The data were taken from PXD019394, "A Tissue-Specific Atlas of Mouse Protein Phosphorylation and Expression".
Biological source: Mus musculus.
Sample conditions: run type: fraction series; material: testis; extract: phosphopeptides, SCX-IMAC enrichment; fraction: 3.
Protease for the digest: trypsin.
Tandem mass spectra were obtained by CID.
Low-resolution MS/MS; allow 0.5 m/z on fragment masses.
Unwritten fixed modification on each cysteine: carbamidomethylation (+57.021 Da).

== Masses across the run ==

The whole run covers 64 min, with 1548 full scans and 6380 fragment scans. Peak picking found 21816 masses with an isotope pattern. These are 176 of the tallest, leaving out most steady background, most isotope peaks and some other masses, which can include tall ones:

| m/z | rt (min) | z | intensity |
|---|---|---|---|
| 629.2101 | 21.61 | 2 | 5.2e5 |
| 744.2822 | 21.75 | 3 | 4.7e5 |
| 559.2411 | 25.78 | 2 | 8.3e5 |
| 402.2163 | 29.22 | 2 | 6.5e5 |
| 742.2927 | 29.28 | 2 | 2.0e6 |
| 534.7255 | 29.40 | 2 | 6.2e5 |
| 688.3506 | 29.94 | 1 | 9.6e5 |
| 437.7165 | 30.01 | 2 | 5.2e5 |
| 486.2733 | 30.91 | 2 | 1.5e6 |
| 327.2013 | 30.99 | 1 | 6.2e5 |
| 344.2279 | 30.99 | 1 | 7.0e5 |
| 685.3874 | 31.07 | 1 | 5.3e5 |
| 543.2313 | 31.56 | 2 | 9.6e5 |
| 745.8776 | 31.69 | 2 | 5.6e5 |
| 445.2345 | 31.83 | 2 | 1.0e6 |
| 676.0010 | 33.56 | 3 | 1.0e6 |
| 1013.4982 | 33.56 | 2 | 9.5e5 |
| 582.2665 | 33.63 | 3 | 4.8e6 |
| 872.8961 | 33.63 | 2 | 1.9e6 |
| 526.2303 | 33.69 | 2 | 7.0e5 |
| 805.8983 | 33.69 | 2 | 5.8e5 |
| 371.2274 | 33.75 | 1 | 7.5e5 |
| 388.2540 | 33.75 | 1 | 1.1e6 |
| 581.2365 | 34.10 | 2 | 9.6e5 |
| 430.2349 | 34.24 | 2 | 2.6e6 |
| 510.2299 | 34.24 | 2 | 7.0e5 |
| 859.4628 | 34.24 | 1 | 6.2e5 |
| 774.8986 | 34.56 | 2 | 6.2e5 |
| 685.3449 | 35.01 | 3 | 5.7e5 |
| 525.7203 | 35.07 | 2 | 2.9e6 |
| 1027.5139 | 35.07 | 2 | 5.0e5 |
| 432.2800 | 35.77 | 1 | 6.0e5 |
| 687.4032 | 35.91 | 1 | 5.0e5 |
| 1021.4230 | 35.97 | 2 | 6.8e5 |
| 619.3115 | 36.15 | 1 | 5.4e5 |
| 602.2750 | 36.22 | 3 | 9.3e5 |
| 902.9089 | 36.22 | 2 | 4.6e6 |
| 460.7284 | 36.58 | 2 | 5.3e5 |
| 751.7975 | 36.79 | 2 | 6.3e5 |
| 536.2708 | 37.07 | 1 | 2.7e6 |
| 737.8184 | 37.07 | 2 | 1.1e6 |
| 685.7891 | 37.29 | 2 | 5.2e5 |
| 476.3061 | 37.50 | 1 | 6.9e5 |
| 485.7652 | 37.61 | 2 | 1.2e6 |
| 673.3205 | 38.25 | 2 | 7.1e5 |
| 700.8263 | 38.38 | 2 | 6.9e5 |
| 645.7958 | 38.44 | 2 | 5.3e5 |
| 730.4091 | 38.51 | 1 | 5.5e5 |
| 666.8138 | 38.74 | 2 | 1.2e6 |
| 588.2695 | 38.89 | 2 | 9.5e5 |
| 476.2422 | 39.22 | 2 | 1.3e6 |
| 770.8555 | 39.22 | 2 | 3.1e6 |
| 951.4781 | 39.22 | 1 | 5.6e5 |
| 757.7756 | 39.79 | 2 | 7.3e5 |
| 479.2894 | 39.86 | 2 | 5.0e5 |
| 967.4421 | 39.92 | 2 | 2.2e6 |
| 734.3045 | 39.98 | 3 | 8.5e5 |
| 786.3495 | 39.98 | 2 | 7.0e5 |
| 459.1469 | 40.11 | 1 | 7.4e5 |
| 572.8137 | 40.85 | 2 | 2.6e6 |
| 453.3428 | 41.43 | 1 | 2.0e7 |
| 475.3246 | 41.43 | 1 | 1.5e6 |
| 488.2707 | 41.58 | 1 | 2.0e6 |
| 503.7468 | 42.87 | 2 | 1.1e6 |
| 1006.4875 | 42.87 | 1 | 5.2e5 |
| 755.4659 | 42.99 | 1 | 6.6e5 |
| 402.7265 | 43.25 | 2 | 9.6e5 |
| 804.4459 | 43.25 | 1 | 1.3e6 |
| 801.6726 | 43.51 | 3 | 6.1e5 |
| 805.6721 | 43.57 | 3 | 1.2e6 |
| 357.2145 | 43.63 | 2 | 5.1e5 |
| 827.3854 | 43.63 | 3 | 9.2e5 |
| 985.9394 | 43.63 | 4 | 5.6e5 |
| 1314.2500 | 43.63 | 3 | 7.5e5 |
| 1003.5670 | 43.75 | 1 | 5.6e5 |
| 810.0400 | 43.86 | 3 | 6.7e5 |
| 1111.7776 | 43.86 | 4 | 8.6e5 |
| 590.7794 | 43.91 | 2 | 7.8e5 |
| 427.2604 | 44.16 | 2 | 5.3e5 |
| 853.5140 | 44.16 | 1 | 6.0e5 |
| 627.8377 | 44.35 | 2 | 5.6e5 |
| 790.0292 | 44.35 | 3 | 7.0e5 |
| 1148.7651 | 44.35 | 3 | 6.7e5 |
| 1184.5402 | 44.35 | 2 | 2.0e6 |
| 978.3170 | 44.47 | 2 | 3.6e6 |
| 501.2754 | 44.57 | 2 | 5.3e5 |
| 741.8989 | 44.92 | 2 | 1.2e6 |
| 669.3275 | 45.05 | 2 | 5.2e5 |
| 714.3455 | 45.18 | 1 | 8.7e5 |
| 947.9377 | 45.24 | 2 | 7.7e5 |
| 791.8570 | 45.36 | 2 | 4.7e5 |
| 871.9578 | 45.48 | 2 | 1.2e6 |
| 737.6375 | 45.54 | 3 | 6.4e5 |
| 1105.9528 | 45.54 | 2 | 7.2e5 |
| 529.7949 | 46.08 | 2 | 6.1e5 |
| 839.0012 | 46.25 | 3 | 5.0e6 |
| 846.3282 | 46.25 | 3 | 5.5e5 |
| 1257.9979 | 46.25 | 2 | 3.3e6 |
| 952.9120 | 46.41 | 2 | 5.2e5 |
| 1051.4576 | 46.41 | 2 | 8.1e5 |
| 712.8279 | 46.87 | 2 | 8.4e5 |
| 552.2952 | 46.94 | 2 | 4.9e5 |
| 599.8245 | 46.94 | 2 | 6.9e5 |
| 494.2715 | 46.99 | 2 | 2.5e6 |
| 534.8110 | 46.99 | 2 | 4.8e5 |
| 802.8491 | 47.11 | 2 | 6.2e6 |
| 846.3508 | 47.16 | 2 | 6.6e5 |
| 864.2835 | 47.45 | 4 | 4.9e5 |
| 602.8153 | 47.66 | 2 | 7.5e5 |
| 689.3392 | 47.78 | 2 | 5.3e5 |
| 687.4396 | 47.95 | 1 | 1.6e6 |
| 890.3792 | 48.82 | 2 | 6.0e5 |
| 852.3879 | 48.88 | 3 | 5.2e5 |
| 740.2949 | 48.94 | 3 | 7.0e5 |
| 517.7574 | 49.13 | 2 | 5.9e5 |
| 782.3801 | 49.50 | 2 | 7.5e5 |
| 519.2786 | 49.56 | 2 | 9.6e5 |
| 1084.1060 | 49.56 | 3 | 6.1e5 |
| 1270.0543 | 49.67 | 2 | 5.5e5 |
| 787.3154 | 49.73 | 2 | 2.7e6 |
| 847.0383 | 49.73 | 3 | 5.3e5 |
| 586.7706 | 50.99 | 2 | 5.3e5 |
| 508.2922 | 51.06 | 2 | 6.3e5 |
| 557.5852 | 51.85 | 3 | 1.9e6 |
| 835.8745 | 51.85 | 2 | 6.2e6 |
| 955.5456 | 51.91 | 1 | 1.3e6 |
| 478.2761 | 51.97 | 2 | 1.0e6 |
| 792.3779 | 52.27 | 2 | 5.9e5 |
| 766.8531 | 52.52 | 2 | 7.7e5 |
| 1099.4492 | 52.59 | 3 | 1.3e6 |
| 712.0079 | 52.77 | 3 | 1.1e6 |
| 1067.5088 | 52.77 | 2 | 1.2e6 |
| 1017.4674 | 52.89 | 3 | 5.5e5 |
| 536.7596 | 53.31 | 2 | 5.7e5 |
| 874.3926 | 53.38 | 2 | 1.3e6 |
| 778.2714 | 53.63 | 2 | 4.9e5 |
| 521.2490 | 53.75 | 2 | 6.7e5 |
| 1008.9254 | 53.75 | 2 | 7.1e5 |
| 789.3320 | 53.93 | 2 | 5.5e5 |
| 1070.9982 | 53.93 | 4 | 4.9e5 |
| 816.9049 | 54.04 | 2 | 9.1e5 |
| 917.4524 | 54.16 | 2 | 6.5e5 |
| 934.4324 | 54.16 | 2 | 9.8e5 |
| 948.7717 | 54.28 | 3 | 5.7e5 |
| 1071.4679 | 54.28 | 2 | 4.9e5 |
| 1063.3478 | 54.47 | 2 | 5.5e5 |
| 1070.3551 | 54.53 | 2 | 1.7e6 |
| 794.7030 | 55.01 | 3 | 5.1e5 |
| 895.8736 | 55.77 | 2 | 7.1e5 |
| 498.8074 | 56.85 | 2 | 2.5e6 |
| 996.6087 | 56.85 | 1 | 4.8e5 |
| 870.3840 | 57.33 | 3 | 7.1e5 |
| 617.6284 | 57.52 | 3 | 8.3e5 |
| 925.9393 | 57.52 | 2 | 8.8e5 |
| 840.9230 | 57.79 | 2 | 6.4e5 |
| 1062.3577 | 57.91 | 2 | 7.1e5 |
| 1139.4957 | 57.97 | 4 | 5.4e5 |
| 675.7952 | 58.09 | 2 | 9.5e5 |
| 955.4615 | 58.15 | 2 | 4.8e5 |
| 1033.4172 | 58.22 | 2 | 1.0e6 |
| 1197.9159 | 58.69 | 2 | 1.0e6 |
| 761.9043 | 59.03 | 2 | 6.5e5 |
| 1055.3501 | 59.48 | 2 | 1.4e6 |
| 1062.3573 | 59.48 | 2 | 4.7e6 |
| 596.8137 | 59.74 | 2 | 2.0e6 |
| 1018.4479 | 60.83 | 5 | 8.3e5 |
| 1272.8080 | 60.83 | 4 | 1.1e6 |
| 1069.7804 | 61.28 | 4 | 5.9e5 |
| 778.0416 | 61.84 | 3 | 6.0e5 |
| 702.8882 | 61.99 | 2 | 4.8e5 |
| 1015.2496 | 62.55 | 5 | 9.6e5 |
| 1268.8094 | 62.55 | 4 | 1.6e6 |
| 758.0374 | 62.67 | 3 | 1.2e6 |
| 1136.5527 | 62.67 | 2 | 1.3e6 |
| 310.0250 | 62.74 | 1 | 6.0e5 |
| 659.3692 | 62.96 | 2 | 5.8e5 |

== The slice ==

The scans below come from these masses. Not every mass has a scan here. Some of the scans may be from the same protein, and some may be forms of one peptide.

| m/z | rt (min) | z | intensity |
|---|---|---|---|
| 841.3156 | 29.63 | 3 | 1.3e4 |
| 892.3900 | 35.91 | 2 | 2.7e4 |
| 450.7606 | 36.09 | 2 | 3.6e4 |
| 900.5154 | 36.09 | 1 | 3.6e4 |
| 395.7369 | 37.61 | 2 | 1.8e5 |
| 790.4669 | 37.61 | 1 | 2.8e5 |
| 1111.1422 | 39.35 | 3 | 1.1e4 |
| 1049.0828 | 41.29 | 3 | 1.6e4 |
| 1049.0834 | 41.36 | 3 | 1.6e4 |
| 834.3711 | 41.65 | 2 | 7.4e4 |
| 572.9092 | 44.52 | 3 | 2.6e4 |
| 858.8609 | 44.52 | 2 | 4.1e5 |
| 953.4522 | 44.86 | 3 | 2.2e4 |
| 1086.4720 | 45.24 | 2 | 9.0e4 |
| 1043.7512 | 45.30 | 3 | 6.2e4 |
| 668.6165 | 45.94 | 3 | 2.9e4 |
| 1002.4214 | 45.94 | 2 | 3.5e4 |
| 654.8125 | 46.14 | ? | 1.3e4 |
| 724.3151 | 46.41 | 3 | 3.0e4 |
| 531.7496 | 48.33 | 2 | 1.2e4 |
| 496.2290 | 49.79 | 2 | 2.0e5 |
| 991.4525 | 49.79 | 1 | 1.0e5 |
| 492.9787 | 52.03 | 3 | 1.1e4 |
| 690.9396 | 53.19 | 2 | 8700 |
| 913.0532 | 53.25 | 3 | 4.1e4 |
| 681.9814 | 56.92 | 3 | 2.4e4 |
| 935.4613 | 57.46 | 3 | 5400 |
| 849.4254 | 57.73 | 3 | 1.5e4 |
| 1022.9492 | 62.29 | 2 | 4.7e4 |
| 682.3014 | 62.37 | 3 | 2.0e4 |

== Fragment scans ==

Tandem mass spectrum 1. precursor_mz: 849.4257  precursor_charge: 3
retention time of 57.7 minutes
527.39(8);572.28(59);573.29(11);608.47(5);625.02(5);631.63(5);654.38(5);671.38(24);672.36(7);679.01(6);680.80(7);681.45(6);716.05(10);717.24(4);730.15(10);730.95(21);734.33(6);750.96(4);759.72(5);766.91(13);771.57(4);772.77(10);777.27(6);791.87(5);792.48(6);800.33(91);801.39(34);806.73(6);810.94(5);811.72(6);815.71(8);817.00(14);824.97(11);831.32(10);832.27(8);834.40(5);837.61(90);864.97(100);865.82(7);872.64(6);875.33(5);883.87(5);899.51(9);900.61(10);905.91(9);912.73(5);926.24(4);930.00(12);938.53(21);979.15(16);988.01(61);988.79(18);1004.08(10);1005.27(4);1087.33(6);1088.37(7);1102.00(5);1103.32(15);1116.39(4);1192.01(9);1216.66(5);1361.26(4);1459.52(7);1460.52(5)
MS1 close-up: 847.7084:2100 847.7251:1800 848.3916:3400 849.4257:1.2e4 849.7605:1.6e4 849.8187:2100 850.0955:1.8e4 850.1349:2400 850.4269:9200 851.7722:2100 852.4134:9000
First choice: TEPVS(+79.97)PLAEVQEVSTVEVPNTLK - 70%; or T(+79.97)EPVSPLAEVQEVSTVEVPNTLK - 15%
Peak annotations, assuming the first: y5 572.28; y6 671.38; y7 800.33; y8 899.51; b8 875.33; b10 1103.32; b12^2+ 680.80; b13 1459.52; b13^2+ 730.15; b17^2+ 938.53; b18^2+ 988.01; y6-17 654.38; b8-98 777.27; b16-18^2+ 864.97; b18-18^2+ 979.15; precursor-98^3+ 817.00; y5 iso1 573.29; y6 iso1 672.36; y7 iso1 801.39; b13 iso1 1460.52

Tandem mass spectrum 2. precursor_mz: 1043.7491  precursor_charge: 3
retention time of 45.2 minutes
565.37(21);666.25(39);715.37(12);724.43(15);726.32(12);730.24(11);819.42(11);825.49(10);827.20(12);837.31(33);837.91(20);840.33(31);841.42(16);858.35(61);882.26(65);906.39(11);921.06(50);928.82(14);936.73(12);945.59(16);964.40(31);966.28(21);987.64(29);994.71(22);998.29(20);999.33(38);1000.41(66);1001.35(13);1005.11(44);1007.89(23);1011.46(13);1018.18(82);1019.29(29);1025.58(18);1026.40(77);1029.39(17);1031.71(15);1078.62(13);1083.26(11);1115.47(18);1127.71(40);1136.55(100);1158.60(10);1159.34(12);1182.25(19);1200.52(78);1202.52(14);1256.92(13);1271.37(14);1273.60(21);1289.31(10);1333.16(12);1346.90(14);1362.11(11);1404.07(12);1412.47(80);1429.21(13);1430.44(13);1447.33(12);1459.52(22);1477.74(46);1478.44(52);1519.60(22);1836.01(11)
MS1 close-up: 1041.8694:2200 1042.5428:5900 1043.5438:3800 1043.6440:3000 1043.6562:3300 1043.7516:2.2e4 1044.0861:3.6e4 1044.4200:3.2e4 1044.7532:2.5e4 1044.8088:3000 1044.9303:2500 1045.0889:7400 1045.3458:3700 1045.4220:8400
First choice: VVTSDDIQCPSSS(+79.97)PESSDEFSETQMMR - 90%; or VVTSDDIQCPSS(+79.97)SPESSDEFSETQMMR - 5%
Peak annotations, assuming the first: y4 565.37; y5 666.25; y7 882.26; y8 1029.39; y9 1158.60; y10 1273.60; y12 1447.33; y12^2+ 724.43; y14^2+ 837.31; y15^2+ 921.06; y16^2+ 964.40; y17^2+ 1007.89; y19^2+ 1136.55; y20^2+ 1200.52; y21^2+ 1256.92; b7 730.24; b8 858.35; b9 1018.18; b10 1115.47; b11 1202.52; b12 1289.31; b17^2+ 928.82; b24^2+ 1346.90; b25^2+ 1412.47; b26^2+ 1478.44; y12-17 1430.44; b8-18 840.33; b9-18 1000.41; b26-98^2+ 1429.21; b8-18 iso1 841.42; b9 iso1 1019.29

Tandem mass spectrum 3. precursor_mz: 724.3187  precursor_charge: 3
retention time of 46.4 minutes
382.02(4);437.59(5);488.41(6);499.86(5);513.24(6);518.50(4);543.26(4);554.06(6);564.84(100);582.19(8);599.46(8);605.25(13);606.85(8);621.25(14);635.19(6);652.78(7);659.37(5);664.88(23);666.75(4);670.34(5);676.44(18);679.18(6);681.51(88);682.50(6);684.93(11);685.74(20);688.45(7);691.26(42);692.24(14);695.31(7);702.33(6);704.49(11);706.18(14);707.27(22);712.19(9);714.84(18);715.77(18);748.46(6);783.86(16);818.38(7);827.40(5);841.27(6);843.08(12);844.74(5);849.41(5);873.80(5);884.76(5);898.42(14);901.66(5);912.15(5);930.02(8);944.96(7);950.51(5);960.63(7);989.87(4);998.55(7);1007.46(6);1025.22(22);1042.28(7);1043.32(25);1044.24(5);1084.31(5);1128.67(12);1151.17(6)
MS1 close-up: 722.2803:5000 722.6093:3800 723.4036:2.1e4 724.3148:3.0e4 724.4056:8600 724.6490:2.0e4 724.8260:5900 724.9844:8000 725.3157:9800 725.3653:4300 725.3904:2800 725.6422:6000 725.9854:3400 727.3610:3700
First choice: ACSDS(+79.97)LESIPAGQVASDDLR - 50%; or ACS(+79.97)DSLESIPAGQVASDDLR - 40%
Peak annotations, assuming the first: y5 605.25; y6 676.44; y9 960.63; y11 1128.67; y11^2+ 564.84; y12^2+ 621.25; y13^2+ 664.88; b7 843.08; b8 930.02; b9 1043.32; b14^2+ 748.46; b15^2+ 783.86; b16^2+ 827.40; b9-18 1025.22; precursor-98^3+ 691.26; b9 iso1 1044.24

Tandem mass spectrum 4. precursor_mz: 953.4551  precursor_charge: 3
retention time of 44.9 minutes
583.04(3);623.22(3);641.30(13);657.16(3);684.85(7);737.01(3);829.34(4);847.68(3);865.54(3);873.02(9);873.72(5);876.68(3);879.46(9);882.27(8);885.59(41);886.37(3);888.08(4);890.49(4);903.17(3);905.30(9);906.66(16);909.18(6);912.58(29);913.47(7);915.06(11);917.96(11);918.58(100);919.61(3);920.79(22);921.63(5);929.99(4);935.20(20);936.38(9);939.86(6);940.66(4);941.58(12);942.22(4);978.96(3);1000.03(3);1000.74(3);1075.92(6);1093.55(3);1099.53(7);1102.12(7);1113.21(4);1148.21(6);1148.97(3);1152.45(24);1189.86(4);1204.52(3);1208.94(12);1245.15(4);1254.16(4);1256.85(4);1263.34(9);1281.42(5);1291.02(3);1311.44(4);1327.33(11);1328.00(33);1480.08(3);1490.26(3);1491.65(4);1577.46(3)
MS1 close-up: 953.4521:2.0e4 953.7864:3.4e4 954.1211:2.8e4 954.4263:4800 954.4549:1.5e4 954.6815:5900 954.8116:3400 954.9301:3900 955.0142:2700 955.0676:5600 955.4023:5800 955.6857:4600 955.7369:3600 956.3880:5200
First choice: LQSLLTSQENSSTTSPARNS(+79.97)LTQEVS - 80%; or LQSLLTSQENSSTTS(+79.97)PARNSLTQEVS - 10%; or LQSLLTSQENSSTTSPARNSLT(+79.97)QEVS - 5%
Peak annotations, assuming the first: y11^2+ 641.30; y16^2+ 873.02; y17^2+ 929.99; y20^2+ 1102.12; y21^2+ 1152.45; y22^2+ 1208.94; b23^2+ 1263.34; b24^2+ 1328.00; b21-98^2+ 1099.53

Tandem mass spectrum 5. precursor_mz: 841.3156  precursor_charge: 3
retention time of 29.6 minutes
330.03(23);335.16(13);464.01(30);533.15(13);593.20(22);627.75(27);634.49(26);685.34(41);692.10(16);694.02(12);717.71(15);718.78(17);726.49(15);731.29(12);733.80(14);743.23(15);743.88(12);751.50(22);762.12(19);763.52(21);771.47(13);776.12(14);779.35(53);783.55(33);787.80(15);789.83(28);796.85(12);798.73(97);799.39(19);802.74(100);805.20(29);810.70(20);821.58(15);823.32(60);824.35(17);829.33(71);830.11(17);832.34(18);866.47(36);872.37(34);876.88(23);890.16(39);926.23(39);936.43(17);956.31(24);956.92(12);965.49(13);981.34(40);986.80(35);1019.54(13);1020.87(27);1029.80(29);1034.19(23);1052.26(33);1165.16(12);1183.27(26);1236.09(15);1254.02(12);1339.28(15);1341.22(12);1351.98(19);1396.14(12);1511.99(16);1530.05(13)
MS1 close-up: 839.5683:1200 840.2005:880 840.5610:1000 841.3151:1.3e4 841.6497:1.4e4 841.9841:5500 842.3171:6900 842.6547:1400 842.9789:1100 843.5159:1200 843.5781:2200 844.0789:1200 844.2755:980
First choice: S(+79.97)PTPSTTSSPCASEADSGEEECR - 40%; or SPT(+79.97)PSTTSSPCASEADSGEEECR - 35%; or SPTPS(+79.97)TTSSPCASEADSGEEECR - 10%; or SPTPSTTSS(+79.97)PCASEADSGEEECR - 5%
Peak annotations, assuming the first: y2 335.16; y3 464.01; y4 593.20; y6 779.35; y7 866.47; y8 981.34; y9 1052.26; y11^2+ 634.49; y12 1339.28; y14^2+ 798.73; y17^2+ 936.43; y18^2+ 986.80; b9 926.23; b11 1183.27; b12^2+ 627.75; b13 1341.22; b15^2+ 771.47; b17^2+ 872.37; b19^2+ 965.49; b20^2+ 1029.80; y9-18 1034.19; y14-18^2+ 789.83; y16-18^2+ 876.88; b17-98^2+ 823.32; b19-18^2+ 956.31; b20-18^2+ 1020.87; y6-17 or b15-18^2+ 762.12

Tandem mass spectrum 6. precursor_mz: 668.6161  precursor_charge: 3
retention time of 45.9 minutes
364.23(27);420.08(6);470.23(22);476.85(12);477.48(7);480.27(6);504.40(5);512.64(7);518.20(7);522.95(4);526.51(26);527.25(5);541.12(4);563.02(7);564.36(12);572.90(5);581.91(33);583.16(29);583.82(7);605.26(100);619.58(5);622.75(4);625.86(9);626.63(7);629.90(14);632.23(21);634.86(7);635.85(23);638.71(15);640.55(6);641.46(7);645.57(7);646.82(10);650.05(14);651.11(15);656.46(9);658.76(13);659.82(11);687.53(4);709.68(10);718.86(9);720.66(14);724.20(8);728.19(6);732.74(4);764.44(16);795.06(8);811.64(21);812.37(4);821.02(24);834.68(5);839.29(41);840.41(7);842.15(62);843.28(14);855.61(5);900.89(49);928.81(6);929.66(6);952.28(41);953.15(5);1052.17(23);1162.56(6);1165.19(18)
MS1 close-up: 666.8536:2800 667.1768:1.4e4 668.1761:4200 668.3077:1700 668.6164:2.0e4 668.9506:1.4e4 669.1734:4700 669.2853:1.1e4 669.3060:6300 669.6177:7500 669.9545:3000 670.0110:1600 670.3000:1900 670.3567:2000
First choice: (-17.03)-QHSS(+79.97)PQNPLLDCSLCGK - 70%; or (-17.03)-QHS(+79.97)SPQNPLLDCSLCGK - 25%
Peak annotations, assuming the first: y3 364.23; y5 564.36; y6 724.20; y7 839.29; y7^2+ 420.08; y8 952.28; y8^2+ 476.85; y10 1162.56; y10^2+ 581.91; y11^2+ 638.71; y14^2+ 834.68; b6 728.19; b7 842.15; b8^2+ 470.23; b9 1052.17; b9^2+ 526.51; b10 1165.19; b12^2+ 720.66; b13^2+ 764.44; b14^2+ 821.02; b15^2+ 900.89; b10^2+ or b5-17 583.16; y11-18^2+ or b6-98 629.90; precursor-98^3+ 635.85; y7 iso1 840.41; b7 iso1 843.28; y8 iso1 953.15

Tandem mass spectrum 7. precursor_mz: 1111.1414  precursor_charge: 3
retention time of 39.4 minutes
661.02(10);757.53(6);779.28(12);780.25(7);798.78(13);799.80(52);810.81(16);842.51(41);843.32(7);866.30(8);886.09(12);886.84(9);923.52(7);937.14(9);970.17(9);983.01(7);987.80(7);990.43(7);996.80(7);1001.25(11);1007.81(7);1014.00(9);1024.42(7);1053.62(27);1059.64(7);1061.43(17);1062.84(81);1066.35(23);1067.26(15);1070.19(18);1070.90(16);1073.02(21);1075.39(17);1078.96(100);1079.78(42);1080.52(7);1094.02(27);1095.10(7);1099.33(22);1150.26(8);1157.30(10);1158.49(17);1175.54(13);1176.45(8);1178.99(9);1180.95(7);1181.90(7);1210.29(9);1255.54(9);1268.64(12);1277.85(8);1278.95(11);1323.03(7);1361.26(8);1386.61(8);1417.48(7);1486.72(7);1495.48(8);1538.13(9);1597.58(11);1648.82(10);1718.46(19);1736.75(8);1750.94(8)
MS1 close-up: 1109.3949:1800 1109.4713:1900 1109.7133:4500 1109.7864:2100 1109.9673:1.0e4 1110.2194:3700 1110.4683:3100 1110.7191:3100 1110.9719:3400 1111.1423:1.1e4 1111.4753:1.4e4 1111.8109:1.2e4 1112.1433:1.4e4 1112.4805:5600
First choice: (+42.01)-ALVTVQRS(+79.97)PTPSTTSSPCASEADSGEEECR - 75%; or (+42.01)-ALVT(+79.97)VQRSPTPSTTSSPCASEADSGEEECR - 10%; or (+42.01)-ALVTVQRSPT(+79.97)PSTTSSPCASEADSGEEECR - 5%
Peak annotations, assuming the first: y6 779.28; y7 866.30; y11 1268.64; y14^2+ 798.78; y15^2+ 842.51; y16^2+ 886.09; b10 1175.54; b15 1648.82; y20-18^2+ 1070.19; b10-17 1158.49; b11-17 1255.54; b26-18^2+ 1361.26; y6 iso1 780.25; b10 iso1 1176.45

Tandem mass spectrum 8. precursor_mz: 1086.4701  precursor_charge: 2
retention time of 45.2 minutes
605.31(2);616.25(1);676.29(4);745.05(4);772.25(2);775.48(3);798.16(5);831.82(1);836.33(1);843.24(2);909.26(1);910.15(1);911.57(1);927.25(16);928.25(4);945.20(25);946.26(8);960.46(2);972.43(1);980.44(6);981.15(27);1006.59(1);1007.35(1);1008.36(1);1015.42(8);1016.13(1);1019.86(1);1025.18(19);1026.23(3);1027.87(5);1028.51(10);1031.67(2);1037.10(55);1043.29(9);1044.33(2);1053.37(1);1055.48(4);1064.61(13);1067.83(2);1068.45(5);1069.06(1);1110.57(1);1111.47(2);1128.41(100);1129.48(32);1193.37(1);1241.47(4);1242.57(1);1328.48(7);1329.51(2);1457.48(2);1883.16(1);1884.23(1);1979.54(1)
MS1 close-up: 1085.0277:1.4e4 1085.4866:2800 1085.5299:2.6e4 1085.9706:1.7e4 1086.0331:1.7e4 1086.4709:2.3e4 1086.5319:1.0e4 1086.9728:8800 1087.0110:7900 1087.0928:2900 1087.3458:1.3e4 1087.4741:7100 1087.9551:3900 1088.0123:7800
First choice: ACSDS(+79.97)LESIPAGQVASDDLR via the M+1 peak - 55%; or ACS(+79.97)DSLESIPAGQVASDDLR via the M+1 peak - 40%
Peak annotations, assuming the first: y5 605.31; y6 676.29; y7 775.48; y9 960.46; y11 1128.41; y12 1241.47; y13 1328.48; y14 1457.48; y17^2+ 927.25; b9 1043.29; b6-98 616.25; b7-98 745.05; b9-98 945.20; b9-18 1025.18; a9 1015.42; precursor-98^2+ 1037.10; b9-98 iso1 946.26; b9-18 iso1 1026.23; b9 iso1 1044.33; y11 iso1 1129.48; y12 iso1 1242.57; y13 iso1 1329.51

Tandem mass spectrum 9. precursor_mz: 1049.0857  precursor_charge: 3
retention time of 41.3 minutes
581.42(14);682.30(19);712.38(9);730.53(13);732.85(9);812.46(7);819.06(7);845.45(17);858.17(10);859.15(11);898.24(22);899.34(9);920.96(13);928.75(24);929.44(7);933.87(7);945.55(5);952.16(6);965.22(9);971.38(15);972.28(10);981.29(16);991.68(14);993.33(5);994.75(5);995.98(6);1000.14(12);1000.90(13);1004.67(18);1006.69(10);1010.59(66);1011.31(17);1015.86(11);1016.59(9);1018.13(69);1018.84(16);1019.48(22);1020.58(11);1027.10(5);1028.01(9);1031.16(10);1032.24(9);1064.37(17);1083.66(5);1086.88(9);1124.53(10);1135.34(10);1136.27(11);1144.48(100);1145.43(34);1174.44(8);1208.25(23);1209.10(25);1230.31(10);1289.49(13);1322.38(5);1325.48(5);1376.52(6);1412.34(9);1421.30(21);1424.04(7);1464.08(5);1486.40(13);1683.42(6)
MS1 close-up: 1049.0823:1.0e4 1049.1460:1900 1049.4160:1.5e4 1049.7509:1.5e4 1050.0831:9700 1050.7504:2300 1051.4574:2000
First choice: VVTSDDIQCPSSS(+79.97)PESSDEFSETQMM(+15.99)R - 45%; or VVTSDDIQCPSSS(+79.97)PESSDEFSETQM(+15.99)MR - 40%; or VVTSDDIQCPSS(+79.97)SPESSDEFSETQMM(+15.99)R - 5%
Peak annotations, assuming the first: y4 581.42; y5 682.30; y7 898.24; y9 1174.44; y11 1376.52; y14^2+ 845.45; y17^2+ 1015.86; y18^2+ 1064.37; y19^2+ 1144.48; y20^2+ 1208.25; y22^2+ 1322.38; b7 730.53; b9 1018.13; b20^2+ 1124.53; b26^2+ 1486.40; b7-18 712.38; y15^2+ or b17^2+ 928.75; y10 or b12 1289.49; y7 iso1 899.34

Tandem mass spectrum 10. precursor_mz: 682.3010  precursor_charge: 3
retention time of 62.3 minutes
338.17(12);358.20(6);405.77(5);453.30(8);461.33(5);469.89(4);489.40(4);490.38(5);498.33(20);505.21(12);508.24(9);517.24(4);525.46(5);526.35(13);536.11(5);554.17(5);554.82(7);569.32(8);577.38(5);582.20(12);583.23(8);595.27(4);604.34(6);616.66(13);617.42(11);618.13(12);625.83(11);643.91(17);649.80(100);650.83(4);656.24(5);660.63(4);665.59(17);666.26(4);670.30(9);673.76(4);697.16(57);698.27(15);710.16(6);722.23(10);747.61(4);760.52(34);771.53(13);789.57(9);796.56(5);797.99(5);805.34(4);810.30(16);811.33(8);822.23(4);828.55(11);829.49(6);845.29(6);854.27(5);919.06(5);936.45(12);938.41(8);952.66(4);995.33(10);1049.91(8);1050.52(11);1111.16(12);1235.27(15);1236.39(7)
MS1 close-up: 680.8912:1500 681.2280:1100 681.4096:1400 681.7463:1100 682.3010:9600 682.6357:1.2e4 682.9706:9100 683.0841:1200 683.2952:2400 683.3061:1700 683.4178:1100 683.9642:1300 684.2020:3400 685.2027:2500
First choice: EEGPLS(+79.97)PFLGQLDEDYR - 99%
Peak annotations: y2 338.17; y3 453.30; y4 582.20; y5 697.16; y6 810.30; y6^2+ 405.77; y7 938.41; y8 995.33; y8^2+ 498.33; y12^2+ 760.52; b9 1050.52; b10^2+ 554.17; b11 1235.27; b11^2+ 618.13; b15^2+ 854.27; b5-18 508.24; b6-98 595.27; b10-98^2+ 505.21; b11-98^2+ 569.32; b12-98^2+ 625.83; b15-98^2+ 805.34; precursor-98^3+ 649.80; y5 iso1 698.27; y6 iso1 811.33; b11 iso1 1236.39

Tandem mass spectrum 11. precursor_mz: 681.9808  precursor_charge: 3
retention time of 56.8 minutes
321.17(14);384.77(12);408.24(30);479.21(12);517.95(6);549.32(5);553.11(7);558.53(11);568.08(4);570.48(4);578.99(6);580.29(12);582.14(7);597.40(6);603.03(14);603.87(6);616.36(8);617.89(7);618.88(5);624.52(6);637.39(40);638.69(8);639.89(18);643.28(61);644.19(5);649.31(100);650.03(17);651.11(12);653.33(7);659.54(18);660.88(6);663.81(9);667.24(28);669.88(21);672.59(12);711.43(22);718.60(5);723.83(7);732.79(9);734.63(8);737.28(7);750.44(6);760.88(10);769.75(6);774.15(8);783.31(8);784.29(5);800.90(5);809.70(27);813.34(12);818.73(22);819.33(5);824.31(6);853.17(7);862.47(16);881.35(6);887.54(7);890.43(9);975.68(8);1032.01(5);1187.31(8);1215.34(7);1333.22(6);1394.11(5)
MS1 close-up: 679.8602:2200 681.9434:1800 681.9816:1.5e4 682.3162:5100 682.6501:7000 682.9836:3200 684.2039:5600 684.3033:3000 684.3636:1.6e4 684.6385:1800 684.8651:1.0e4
First choice: SPPSGSQS(+79.97)LLEGIMTASSSK - 50%; or S(+79.97)PPSGSQSLLEGIMTASSSK - 30%; or SPPSGS(+79.97)QSLLEGIMTASSSK - 15%
Peak annotations, assuming the first: y3 321.17; y4 408.24; y5 479.21; y6 580.29; y7 711.43; y8 824.31; b10^2+ 517.95; b13^2+ 667.24; b14^2+ 732.79; b15^2+ 783.31; b16^2+ 818.73; b17^2+ 862.47; y13-98^2+ 653.33; y15-98^2+ 760.88; y15-18^2+ 800.90; b14-18^2+ 723.83; b17-98^2+ 813.34; y15^2+ or b16-18^2+ 809.70; precursor-98^3+ 649.31

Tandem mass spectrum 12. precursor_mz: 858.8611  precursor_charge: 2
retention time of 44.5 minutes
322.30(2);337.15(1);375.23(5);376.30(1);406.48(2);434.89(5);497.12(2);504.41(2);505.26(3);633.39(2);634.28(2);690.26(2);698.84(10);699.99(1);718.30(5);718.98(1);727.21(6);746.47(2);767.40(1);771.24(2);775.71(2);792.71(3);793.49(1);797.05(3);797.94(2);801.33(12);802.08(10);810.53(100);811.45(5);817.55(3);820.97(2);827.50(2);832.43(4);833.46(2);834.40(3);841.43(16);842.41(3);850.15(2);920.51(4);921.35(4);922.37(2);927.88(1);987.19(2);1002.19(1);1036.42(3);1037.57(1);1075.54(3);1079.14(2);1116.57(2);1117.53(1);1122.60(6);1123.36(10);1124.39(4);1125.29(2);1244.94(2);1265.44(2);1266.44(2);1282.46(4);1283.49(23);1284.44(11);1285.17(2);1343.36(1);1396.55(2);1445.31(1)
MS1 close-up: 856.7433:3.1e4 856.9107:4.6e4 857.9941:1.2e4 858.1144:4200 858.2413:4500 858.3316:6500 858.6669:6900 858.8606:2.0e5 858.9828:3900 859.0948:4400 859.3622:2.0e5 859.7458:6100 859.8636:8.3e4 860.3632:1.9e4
First choice: S(+79.97)PGLCSDSSLEESLR - 99%
Peak annotations: y3 375.23; y4 504.41; y5 633.39; y6 746.47; y8 920.51; y10 1122.60; y11 1282.46; b7 797.05; y11-17 1265.44; b4-98 337.15; b5-98 497.12; y3 iso1 376.30; b7 iso1 797.94; y11-17 iso1 1266.44

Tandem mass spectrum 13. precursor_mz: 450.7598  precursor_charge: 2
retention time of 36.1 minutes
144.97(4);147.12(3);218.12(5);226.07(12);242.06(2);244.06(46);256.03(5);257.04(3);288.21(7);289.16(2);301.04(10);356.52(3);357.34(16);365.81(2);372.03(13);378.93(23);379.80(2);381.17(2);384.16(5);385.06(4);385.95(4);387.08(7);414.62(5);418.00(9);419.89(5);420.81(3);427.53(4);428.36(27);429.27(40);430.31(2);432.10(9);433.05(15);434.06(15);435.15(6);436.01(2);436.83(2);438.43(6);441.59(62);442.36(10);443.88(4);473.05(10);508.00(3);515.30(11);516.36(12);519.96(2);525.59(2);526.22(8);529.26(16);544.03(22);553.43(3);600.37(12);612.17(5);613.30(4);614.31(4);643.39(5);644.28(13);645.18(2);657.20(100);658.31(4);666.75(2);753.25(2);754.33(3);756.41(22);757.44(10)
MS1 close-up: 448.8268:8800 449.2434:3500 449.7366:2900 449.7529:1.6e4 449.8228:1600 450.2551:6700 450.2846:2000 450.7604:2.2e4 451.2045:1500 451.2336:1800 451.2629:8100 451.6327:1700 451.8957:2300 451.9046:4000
First choice: (+43.01)-TVGATALPK - 90%
Peak annotations: y1 147.12; y3 357.34; y4 428.36; y5 529.26; y6 600.37; y7 657.20; y8 756.41; y8^2+ 378.93; b1 144.97; b3 301.04; b4 372.03; b5 473.05; b6 544.03; b8 754.33; b6-18 526.22; b2-18 or y2-18 226.07; y2 or b2 244.06; precursor-18^2+ 441.59; y7 iso1 658.31; y8 iso1 757.44

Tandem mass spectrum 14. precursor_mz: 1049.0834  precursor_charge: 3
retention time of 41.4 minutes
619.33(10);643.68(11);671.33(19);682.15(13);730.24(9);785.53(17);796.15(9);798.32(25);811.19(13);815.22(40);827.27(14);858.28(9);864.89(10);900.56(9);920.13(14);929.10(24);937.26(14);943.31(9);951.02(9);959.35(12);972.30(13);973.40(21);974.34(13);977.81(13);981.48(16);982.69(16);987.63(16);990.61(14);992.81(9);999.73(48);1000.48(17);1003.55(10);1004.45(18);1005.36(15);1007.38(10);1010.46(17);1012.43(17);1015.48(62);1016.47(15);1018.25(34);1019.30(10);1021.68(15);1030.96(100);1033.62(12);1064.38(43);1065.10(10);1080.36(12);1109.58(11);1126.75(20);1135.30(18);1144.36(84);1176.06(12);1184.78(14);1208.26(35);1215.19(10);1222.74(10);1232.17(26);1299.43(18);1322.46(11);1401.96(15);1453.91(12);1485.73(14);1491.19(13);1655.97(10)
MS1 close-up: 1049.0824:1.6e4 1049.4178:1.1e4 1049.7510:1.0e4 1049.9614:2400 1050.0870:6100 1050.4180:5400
First choice: VVTSDDIQCPSSS(+79.97)PESSDEFSETQM(+15.99)MR - 50%; or VVTSDDIQCPSS(+79.97)SPESSDEFSETQM(+15.99)MR - 10%; or VVTSDDIQCPSSSPESSDEFS(+79.97)ETQM(+15.99)MR - 10%; or VVTSDDIQCPSSSPES(+79.97)SDEFSETQM(+15.99)MR - 5%
Peak annotations, assuming the first: y5 682.15; y6 811.19; y16^2+ 972.30; y18^2+ 1064.38; y19^2+ 1144.36; y20^2+ 1208.26; y22^2+ 1322.46; b7 730.24; b8 858.28; b9 1018.25; b17^2+ or y15^2+ 929.10; y18-98^2+ or y17^2+ 1015.48; b9 iso1 1019.30

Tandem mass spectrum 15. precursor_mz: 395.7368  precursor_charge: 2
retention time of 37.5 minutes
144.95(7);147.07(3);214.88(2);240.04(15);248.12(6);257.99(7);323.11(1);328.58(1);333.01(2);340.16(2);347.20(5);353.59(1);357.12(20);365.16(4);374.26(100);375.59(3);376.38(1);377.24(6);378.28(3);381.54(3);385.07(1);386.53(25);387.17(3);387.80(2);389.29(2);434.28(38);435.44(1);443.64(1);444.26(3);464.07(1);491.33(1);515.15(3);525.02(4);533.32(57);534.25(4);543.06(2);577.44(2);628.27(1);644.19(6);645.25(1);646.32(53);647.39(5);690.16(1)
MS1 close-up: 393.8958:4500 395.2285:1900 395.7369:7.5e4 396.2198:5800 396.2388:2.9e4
First choice: (+43.01)-TLVSVTK - 85%
Peak annotations: y1 147.07; y2 248.12; y3 347.20; y4 434.28; y5 533.32; y6 646.32; b1 144.95; b2 257.99; b3 357.12; b4 444.26; b6 644.19; b2-18 240.04; precursor-18^2+ 386.53; y4 iso1 435.44; y5 iso1 534.25; b6 iso1 645.25; y6 iso1 647.39

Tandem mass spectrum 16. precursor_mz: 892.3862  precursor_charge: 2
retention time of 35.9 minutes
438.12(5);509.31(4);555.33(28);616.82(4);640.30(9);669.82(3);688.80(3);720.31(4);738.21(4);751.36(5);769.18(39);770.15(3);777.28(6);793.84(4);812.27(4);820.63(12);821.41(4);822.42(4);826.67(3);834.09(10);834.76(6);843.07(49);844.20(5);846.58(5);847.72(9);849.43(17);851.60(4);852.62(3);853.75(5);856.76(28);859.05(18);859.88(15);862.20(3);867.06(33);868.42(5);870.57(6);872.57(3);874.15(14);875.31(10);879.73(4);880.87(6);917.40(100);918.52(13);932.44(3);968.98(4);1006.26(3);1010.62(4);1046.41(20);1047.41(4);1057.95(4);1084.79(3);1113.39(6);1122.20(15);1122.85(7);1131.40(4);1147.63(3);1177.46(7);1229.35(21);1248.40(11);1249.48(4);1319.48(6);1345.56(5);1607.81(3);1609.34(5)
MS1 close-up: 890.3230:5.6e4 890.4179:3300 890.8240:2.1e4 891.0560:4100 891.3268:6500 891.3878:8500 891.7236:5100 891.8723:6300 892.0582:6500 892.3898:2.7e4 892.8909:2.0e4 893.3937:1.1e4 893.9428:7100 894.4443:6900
First choice: S(+79.97)PEAAAMEPPPAPGPER - 99%
Peak annotations: y5 555.33; y8 820.63; y9 917.40; y10 1046.41; y11 1177.46; y12 1248.40; y13 1319.48; b7 738.21; b8 867.06; b12 1229.35; b5-98 438.12; b6-98 509.31; b7-98 640.30; b7-18 720.31; b8-98 769.18; b12-98 1131.40; precursor-98^2+ 843.07; b8-98 iso1 770.15; y9 iso1 918.52; y10 iso1 1047.41; y12 iso1 1249.48

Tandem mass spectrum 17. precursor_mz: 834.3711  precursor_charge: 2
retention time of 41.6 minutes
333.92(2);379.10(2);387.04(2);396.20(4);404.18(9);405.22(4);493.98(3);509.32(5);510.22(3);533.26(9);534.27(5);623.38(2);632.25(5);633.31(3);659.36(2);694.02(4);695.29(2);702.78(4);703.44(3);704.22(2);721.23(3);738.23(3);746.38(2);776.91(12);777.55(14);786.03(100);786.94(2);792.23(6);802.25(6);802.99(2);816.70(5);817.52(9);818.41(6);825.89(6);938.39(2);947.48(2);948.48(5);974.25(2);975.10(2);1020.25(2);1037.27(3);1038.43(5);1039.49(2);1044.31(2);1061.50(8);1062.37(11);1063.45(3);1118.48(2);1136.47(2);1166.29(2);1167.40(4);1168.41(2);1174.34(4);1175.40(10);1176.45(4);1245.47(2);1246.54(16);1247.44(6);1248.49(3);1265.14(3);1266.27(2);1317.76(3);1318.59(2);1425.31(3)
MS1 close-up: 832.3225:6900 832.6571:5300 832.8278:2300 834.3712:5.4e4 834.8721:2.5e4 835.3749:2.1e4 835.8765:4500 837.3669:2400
First choice: S(+79.97)PSAALNDSLVECPK - 95%
Peak annotations: y3 404.18; y4 533.26; y5 632.25; y9 1061.50; b7 721.23; b5-98 396.20; b6-98 509.32; b7-98 623.38; b8-98 738.23; b10-98 938.39; b11-17 1118.48; b12-18 1246.54

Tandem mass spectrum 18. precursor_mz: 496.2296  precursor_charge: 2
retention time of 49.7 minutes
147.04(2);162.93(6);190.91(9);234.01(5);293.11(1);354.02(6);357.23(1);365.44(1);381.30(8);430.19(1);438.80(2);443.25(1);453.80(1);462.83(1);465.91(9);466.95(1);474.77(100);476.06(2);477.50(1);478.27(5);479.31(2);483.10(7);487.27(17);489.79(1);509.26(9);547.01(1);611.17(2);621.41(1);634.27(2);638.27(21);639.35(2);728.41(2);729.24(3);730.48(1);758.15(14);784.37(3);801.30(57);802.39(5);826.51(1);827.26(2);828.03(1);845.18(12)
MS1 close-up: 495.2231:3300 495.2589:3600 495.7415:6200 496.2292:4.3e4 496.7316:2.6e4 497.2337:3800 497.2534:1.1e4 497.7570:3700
First choice: (+43.01)-FYEQFSK - 90%
Peak annotations: y2 234.01; y3 381.30; y4 509.26; y5 638.27; y6 801.30; b1 190.91; b2 354.02; b3 483.10; b4 611.17; b5 758.15; b6 845.18; y6-17 784.37; a1 162.93; precursor-18^2+ 487.27; y5 iso1 639.35; y6 iso1 802.39

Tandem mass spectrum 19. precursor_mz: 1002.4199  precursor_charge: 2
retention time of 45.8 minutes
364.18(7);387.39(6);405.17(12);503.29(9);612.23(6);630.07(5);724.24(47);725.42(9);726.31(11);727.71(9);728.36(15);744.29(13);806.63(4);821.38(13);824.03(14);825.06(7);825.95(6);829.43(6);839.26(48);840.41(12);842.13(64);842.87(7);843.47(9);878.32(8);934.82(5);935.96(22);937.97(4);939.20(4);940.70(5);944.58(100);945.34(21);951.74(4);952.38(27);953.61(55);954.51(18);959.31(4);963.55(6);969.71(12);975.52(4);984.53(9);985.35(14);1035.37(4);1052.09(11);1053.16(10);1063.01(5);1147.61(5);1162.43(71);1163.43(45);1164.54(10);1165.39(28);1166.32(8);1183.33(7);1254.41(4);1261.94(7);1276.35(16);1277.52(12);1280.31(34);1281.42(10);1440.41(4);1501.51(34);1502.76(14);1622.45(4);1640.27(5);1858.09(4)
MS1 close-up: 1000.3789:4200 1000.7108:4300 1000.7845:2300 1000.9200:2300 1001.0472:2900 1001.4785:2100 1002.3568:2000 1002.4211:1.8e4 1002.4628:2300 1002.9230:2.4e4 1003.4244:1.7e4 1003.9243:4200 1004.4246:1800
First choice: (-17.03)-QHSS(+79.97)PQNPLLDCSLCGK - 80%; or (-17.03)-QHS(+79.97)SPQNPLLDCSLCGK - 15%
Peak annotations, assuming the first: y3 364.18; y6 724.24; y7 839.26; y8 952.38; y10 1162.43; y11 1276.35; y13 1501.51; y15^2+ 878.32; b4 503.29; b6 728.36; b7 842.13; b8 939.20; b9 1052.09; b10 1165.39; b11 1280.31; b12 1440.41; y15-98^2+ 829.43; y16-18^2+ 937.97; b4-98 405.17; b6-98 630.07; b7-98 744.29; b7-18 824.03; b9-17 1035.37; b14-18 1622.45; precursor-98^2+ 953.61; y6 iso1 725.42; y7 iso1 840.41; y10 iso1 1163.43; b10 iso1 1166.32; y11 iso1 1277.52; b11 iso1 1281.42

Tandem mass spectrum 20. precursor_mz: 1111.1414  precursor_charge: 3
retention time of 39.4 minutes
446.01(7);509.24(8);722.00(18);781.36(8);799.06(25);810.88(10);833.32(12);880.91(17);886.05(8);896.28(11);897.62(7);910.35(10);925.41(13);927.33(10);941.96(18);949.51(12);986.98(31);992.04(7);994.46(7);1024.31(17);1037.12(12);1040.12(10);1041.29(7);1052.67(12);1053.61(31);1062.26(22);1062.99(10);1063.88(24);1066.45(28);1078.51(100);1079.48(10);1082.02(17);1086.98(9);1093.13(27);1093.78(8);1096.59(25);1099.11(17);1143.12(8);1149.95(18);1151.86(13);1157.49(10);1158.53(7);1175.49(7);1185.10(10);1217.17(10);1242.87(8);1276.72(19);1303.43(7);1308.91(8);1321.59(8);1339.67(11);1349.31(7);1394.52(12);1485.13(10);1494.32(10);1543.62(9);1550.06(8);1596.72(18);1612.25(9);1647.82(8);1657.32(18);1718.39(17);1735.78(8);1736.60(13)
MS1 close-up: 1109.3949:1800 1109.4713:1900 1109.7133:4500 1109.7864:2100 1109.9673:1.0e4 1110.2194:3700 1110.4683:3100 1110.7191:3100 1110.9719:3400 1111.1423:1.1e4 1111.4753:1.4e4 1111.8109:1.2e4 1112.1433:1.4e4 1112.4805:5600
First choice: (+42.01)-ALVTVQRS(+79.97)PTPSTTSSPCASEADSGEEECR - 40%; or (+42.01)-ALVTVQRSPT(+79.97)PSTTSSPCASEADSGEEECR - 35%; or (+42.01)-ALVTVQRSPTPSTTSS(+79.97)PCASEADSGEEECR - 5%
Peak annotations, assuming the first: y14 1596.72; y14^2+ 799.06; y16^2+ 886.05; y18^2+ 986.98; b10 1175.49; b14^2+ 781.36; b16 1735.78; y3-18 446.01; y15-18^2+ 833.32; b10-18 1157.49; a8 949.51; y12-18 or b26-98^2+ 1321.59; y24^2+ or y12 1339.67; precursor-98^3+ 1078.51

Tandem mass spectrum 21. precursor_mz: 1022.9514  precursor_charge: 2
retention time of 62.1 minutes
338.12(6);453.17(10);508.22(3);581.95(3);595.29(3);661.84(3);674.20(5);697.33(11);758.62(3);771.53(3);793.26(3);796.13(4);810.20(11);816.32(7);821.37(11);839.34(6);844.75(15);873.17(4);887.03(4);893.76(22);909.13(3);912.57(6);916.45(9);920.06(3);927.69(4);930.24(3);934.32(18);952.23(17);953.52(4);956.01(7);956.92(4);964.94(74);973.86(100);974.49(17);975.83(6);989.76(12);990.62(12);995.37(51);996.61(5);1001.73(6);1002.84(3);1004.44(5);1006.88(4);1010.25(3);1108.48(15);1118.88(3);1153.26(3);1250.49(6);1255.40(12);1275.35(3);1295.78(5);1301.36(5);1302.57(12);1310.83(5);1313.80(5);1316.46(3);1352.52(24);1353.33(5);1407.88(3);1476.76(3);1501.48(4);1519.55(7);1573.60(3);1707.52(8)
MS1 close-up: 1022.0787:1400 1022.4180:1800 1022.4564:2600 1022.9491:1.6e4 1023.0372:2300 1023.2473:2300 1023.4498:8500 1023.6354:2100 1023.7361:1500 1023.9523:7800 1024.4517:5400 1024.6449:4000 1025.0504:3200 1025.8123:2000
Same neutral mass as scan 10, in a different charge state and at about the same time. Recurring here: scan 10's y2, y3, y5, y6 and y8.
First choice: EEGPLS(+79.97)PFLGQLDEDYR - 99%
Peak annotations: y2 338.12; y3 453.17; y5 697.33; y6 810.20; y8 995.37; y9 1108.48; y10 1255.40; y11 1352.52; y12 1519.55; y15^2+ 893.76; b15 1707.52; y6-17 793.26; y12-18 1501.48; y14-98^2+ 816.32; y15-98^2+ 844.75; b5-18 508.22; b6-98 595.29; b8-98 839.34; b12-98 1250.49; precursor-98^2+ 973.86; y11 iso1 1353.33

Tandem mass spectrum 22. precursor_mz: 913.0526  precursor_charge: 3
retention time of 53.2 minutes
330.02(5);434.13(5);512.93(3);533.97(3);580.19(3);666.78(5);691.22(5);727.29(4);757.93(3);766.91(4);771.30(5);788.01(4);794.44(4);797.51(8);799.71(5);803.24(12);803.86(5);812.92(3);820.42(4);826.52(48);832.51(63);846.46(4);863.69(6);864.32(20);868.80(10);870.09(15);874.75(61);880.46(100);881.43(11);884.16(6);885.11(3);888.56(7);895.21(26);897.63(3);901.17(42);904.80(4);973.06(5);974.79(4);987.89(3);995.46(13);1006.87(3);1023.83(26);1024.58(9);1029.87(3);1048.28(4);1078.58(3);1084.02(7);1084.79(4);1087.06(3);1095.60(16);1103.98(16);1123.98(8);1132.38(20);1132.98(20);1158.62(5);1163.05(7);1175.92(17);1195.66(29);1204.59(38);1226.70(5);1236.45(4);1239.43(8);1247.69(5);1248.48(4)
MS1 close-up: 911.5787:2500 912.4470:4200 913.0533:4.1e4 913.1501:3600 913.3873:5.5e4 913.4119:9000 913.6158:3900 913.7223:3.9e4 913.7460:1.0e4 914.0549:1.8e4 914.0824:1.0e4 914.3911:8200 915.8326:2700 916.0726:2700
First choice: (+42.01)-SISGSGCGSPNS(+79.97)ADASNDFKELWTK - 60%; or (+42.01)-SISGSGCGS(+79.97)PNSADASNDFKELWTK - 30%; or (+42.01)-SISGSGCGSPNSADAS(+79.97)NDFKELWTK - 5%
Peak annotations, assuming the first: y3 434.13; y14^2+ 846.46; y17^2+ 995.46; y18^2+ 1023.83; y19^2+ 1103.98; y20^2+ 1132.38; y21^2+ 1175.92; y22^2+ 1204.59; y23^3+ 832.51; y24^3+ 870.09; b3 330.02; b7 691.22; y22-18^2+ 1195.66; precursor-98^3+ 880.46

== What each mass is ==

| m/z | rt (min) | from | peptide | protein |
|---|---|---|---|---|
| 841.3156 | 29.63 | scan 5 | S(+79.97)PTPSTTSSPCASEADSGEEECR (site uncertain) | Ssh2 |
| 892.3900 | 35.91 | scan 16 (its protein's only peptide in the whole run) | S(+79.97)PEAAAMEPPPAPGPER | Aup1 (rests on one peptide) |
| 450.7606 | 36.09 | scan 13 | (+43.01)-TVGATALPK | Cct8 |
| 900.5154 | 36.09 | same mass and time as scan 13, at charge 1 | (+43.01)-TVGATALPK | Cct8 |
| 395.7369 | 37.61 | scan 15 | (+43.01)-TLVSVTK | Hsp90aa1 |
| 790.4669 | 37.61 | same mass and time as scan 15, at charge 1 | (+43.01)-TLVSVTK | Hsp90aa1 |
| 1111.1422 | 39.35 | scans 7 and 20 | (+42.01)-ALVTVQRS(+79.97)PTPSTTSSPCASEADSGEEECR (site uncertain) | Ssh2 |
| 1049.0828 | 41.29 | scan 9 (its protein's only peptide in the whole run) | VVTSDDIQCPSSS(+79.97)PESSDEFSETQMM(+15.99)R (site uncertain) | Predicted gene 4779 (A0A1B0GR91) (rests on one peptide) |
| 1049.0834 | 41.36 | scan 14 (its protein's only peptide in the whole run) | VVTSDDIQCPSSS(+79.97)PESSDEFSETQM(+15.99)MR (only a guess) | Predicted gene 4779 (A0A1B0GR91), if the peptide is right (rests on one peptide) |
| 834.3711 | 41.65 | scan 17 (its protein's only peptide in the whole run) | S(+79.97)PSAALNDSLVECPK | Cep55 (rests on one peptide) |
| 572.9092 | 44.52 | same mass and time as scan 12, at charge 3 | S(+79.97)PGLCSDSSLEESLR | Znf318 |
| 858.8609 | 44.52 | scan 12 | S(+79.97)PGLCSDSSLEESLR | Znf318 |
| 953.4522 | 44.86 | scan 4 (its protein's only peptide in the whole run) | LQSLLTSQENSSTTSPARNS(+79.97)LTQEVS (site uncertain) | Cr1l (rests on one peptide) |
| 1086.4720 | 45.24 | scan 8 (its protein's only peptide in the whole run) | ACSDS(+79.97)LESIPAGQVASDDLR via the M+1 peak (site uncertain) | Nisch (rests on one peptide) |
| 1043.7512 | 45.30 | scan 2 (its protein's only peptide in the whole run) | VVTSDDIQCPSSS(+79.97)PESSDEFSETQMMR (site uncertain) | Predicted gene 4779 (A0A1B0GR91) (rests on one peptide) |
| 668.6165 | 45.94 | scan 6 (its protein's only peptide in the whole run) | (-17.03)-QHSS(+79.97)PQNPLLDCSLCGK (site uncertain) | Znf541 (rests on one peptide) |
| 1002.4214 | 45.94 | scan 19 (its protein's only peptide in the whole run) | (-17.03)-QHSS(+79.97)PQNPLLDCSLCGK (site uncertain) | Znf541 (rests on one peptide) |
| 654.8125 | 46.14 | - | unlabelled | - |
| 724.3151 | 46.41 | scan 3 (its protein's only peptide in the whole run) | ACSDS(+79.97)LESIPAGQVASDDLR (site uncertain) | Nisch (rests on one peptide) |
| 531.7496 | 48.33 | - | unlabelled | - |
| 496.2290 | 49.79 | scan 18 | (+43.01)-FYEQFSK | Hsp90aa1 |
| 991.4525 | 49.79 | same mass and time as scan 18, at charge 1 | (+43.01)-FYEQFSK | Hsp90aa1 |
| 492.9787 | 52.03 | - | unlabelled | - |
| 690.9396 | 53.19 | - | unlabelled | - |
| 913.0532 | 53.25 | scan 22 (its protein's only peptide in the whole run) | (+42.01)-SISGSGCGSPNS(+79.97)ADASNDFKELWTK (site uncertain) | Rbbp8 (rests on one peptide) |
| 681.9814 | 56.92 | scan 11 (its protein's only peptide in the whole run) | SPPSGSQS(+79.97)LLEGIMTASSSK (site uncertain) | Tnks1bp1 (rests on one peptide) |
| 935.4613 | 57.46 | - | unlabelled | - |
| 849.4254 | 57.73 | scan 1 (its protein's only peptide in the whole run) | TEPVS(+79.97)PLAEVQEVSTVEVPNTLK (site uncertain) | Phf20 (rests on one peptide) |
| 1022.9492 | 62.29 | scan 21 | EEGPLS(+79.97)PFLGQLDEDYR | Znf318 |
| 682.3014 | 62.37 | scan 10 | EEGPLS(+79.97)PFLGQLDEDYR | Znf318 |

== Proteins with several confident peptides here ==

- Scans 5 and 7: 2 peptides of Protein phosphatase Slingshot homolog 2 (Ssh2, Q5SW75). These scans cover residues 2-31 of its 1423 residues. Scan 20 may belong here too.
- Scans 10, 12 and 21: 2 peptides of Zinc finger protein 318 (Znf318, Q99PP2). These scans cover residues 167-181 and 241-257 of its 2237 residues.
- Scans 15 and 18: 2 peptides of Heat shock protein HSP 90-alpha (Hsp90aa1, P07901). These scans cover residues 438-444 and 541-547 of its 733 residues.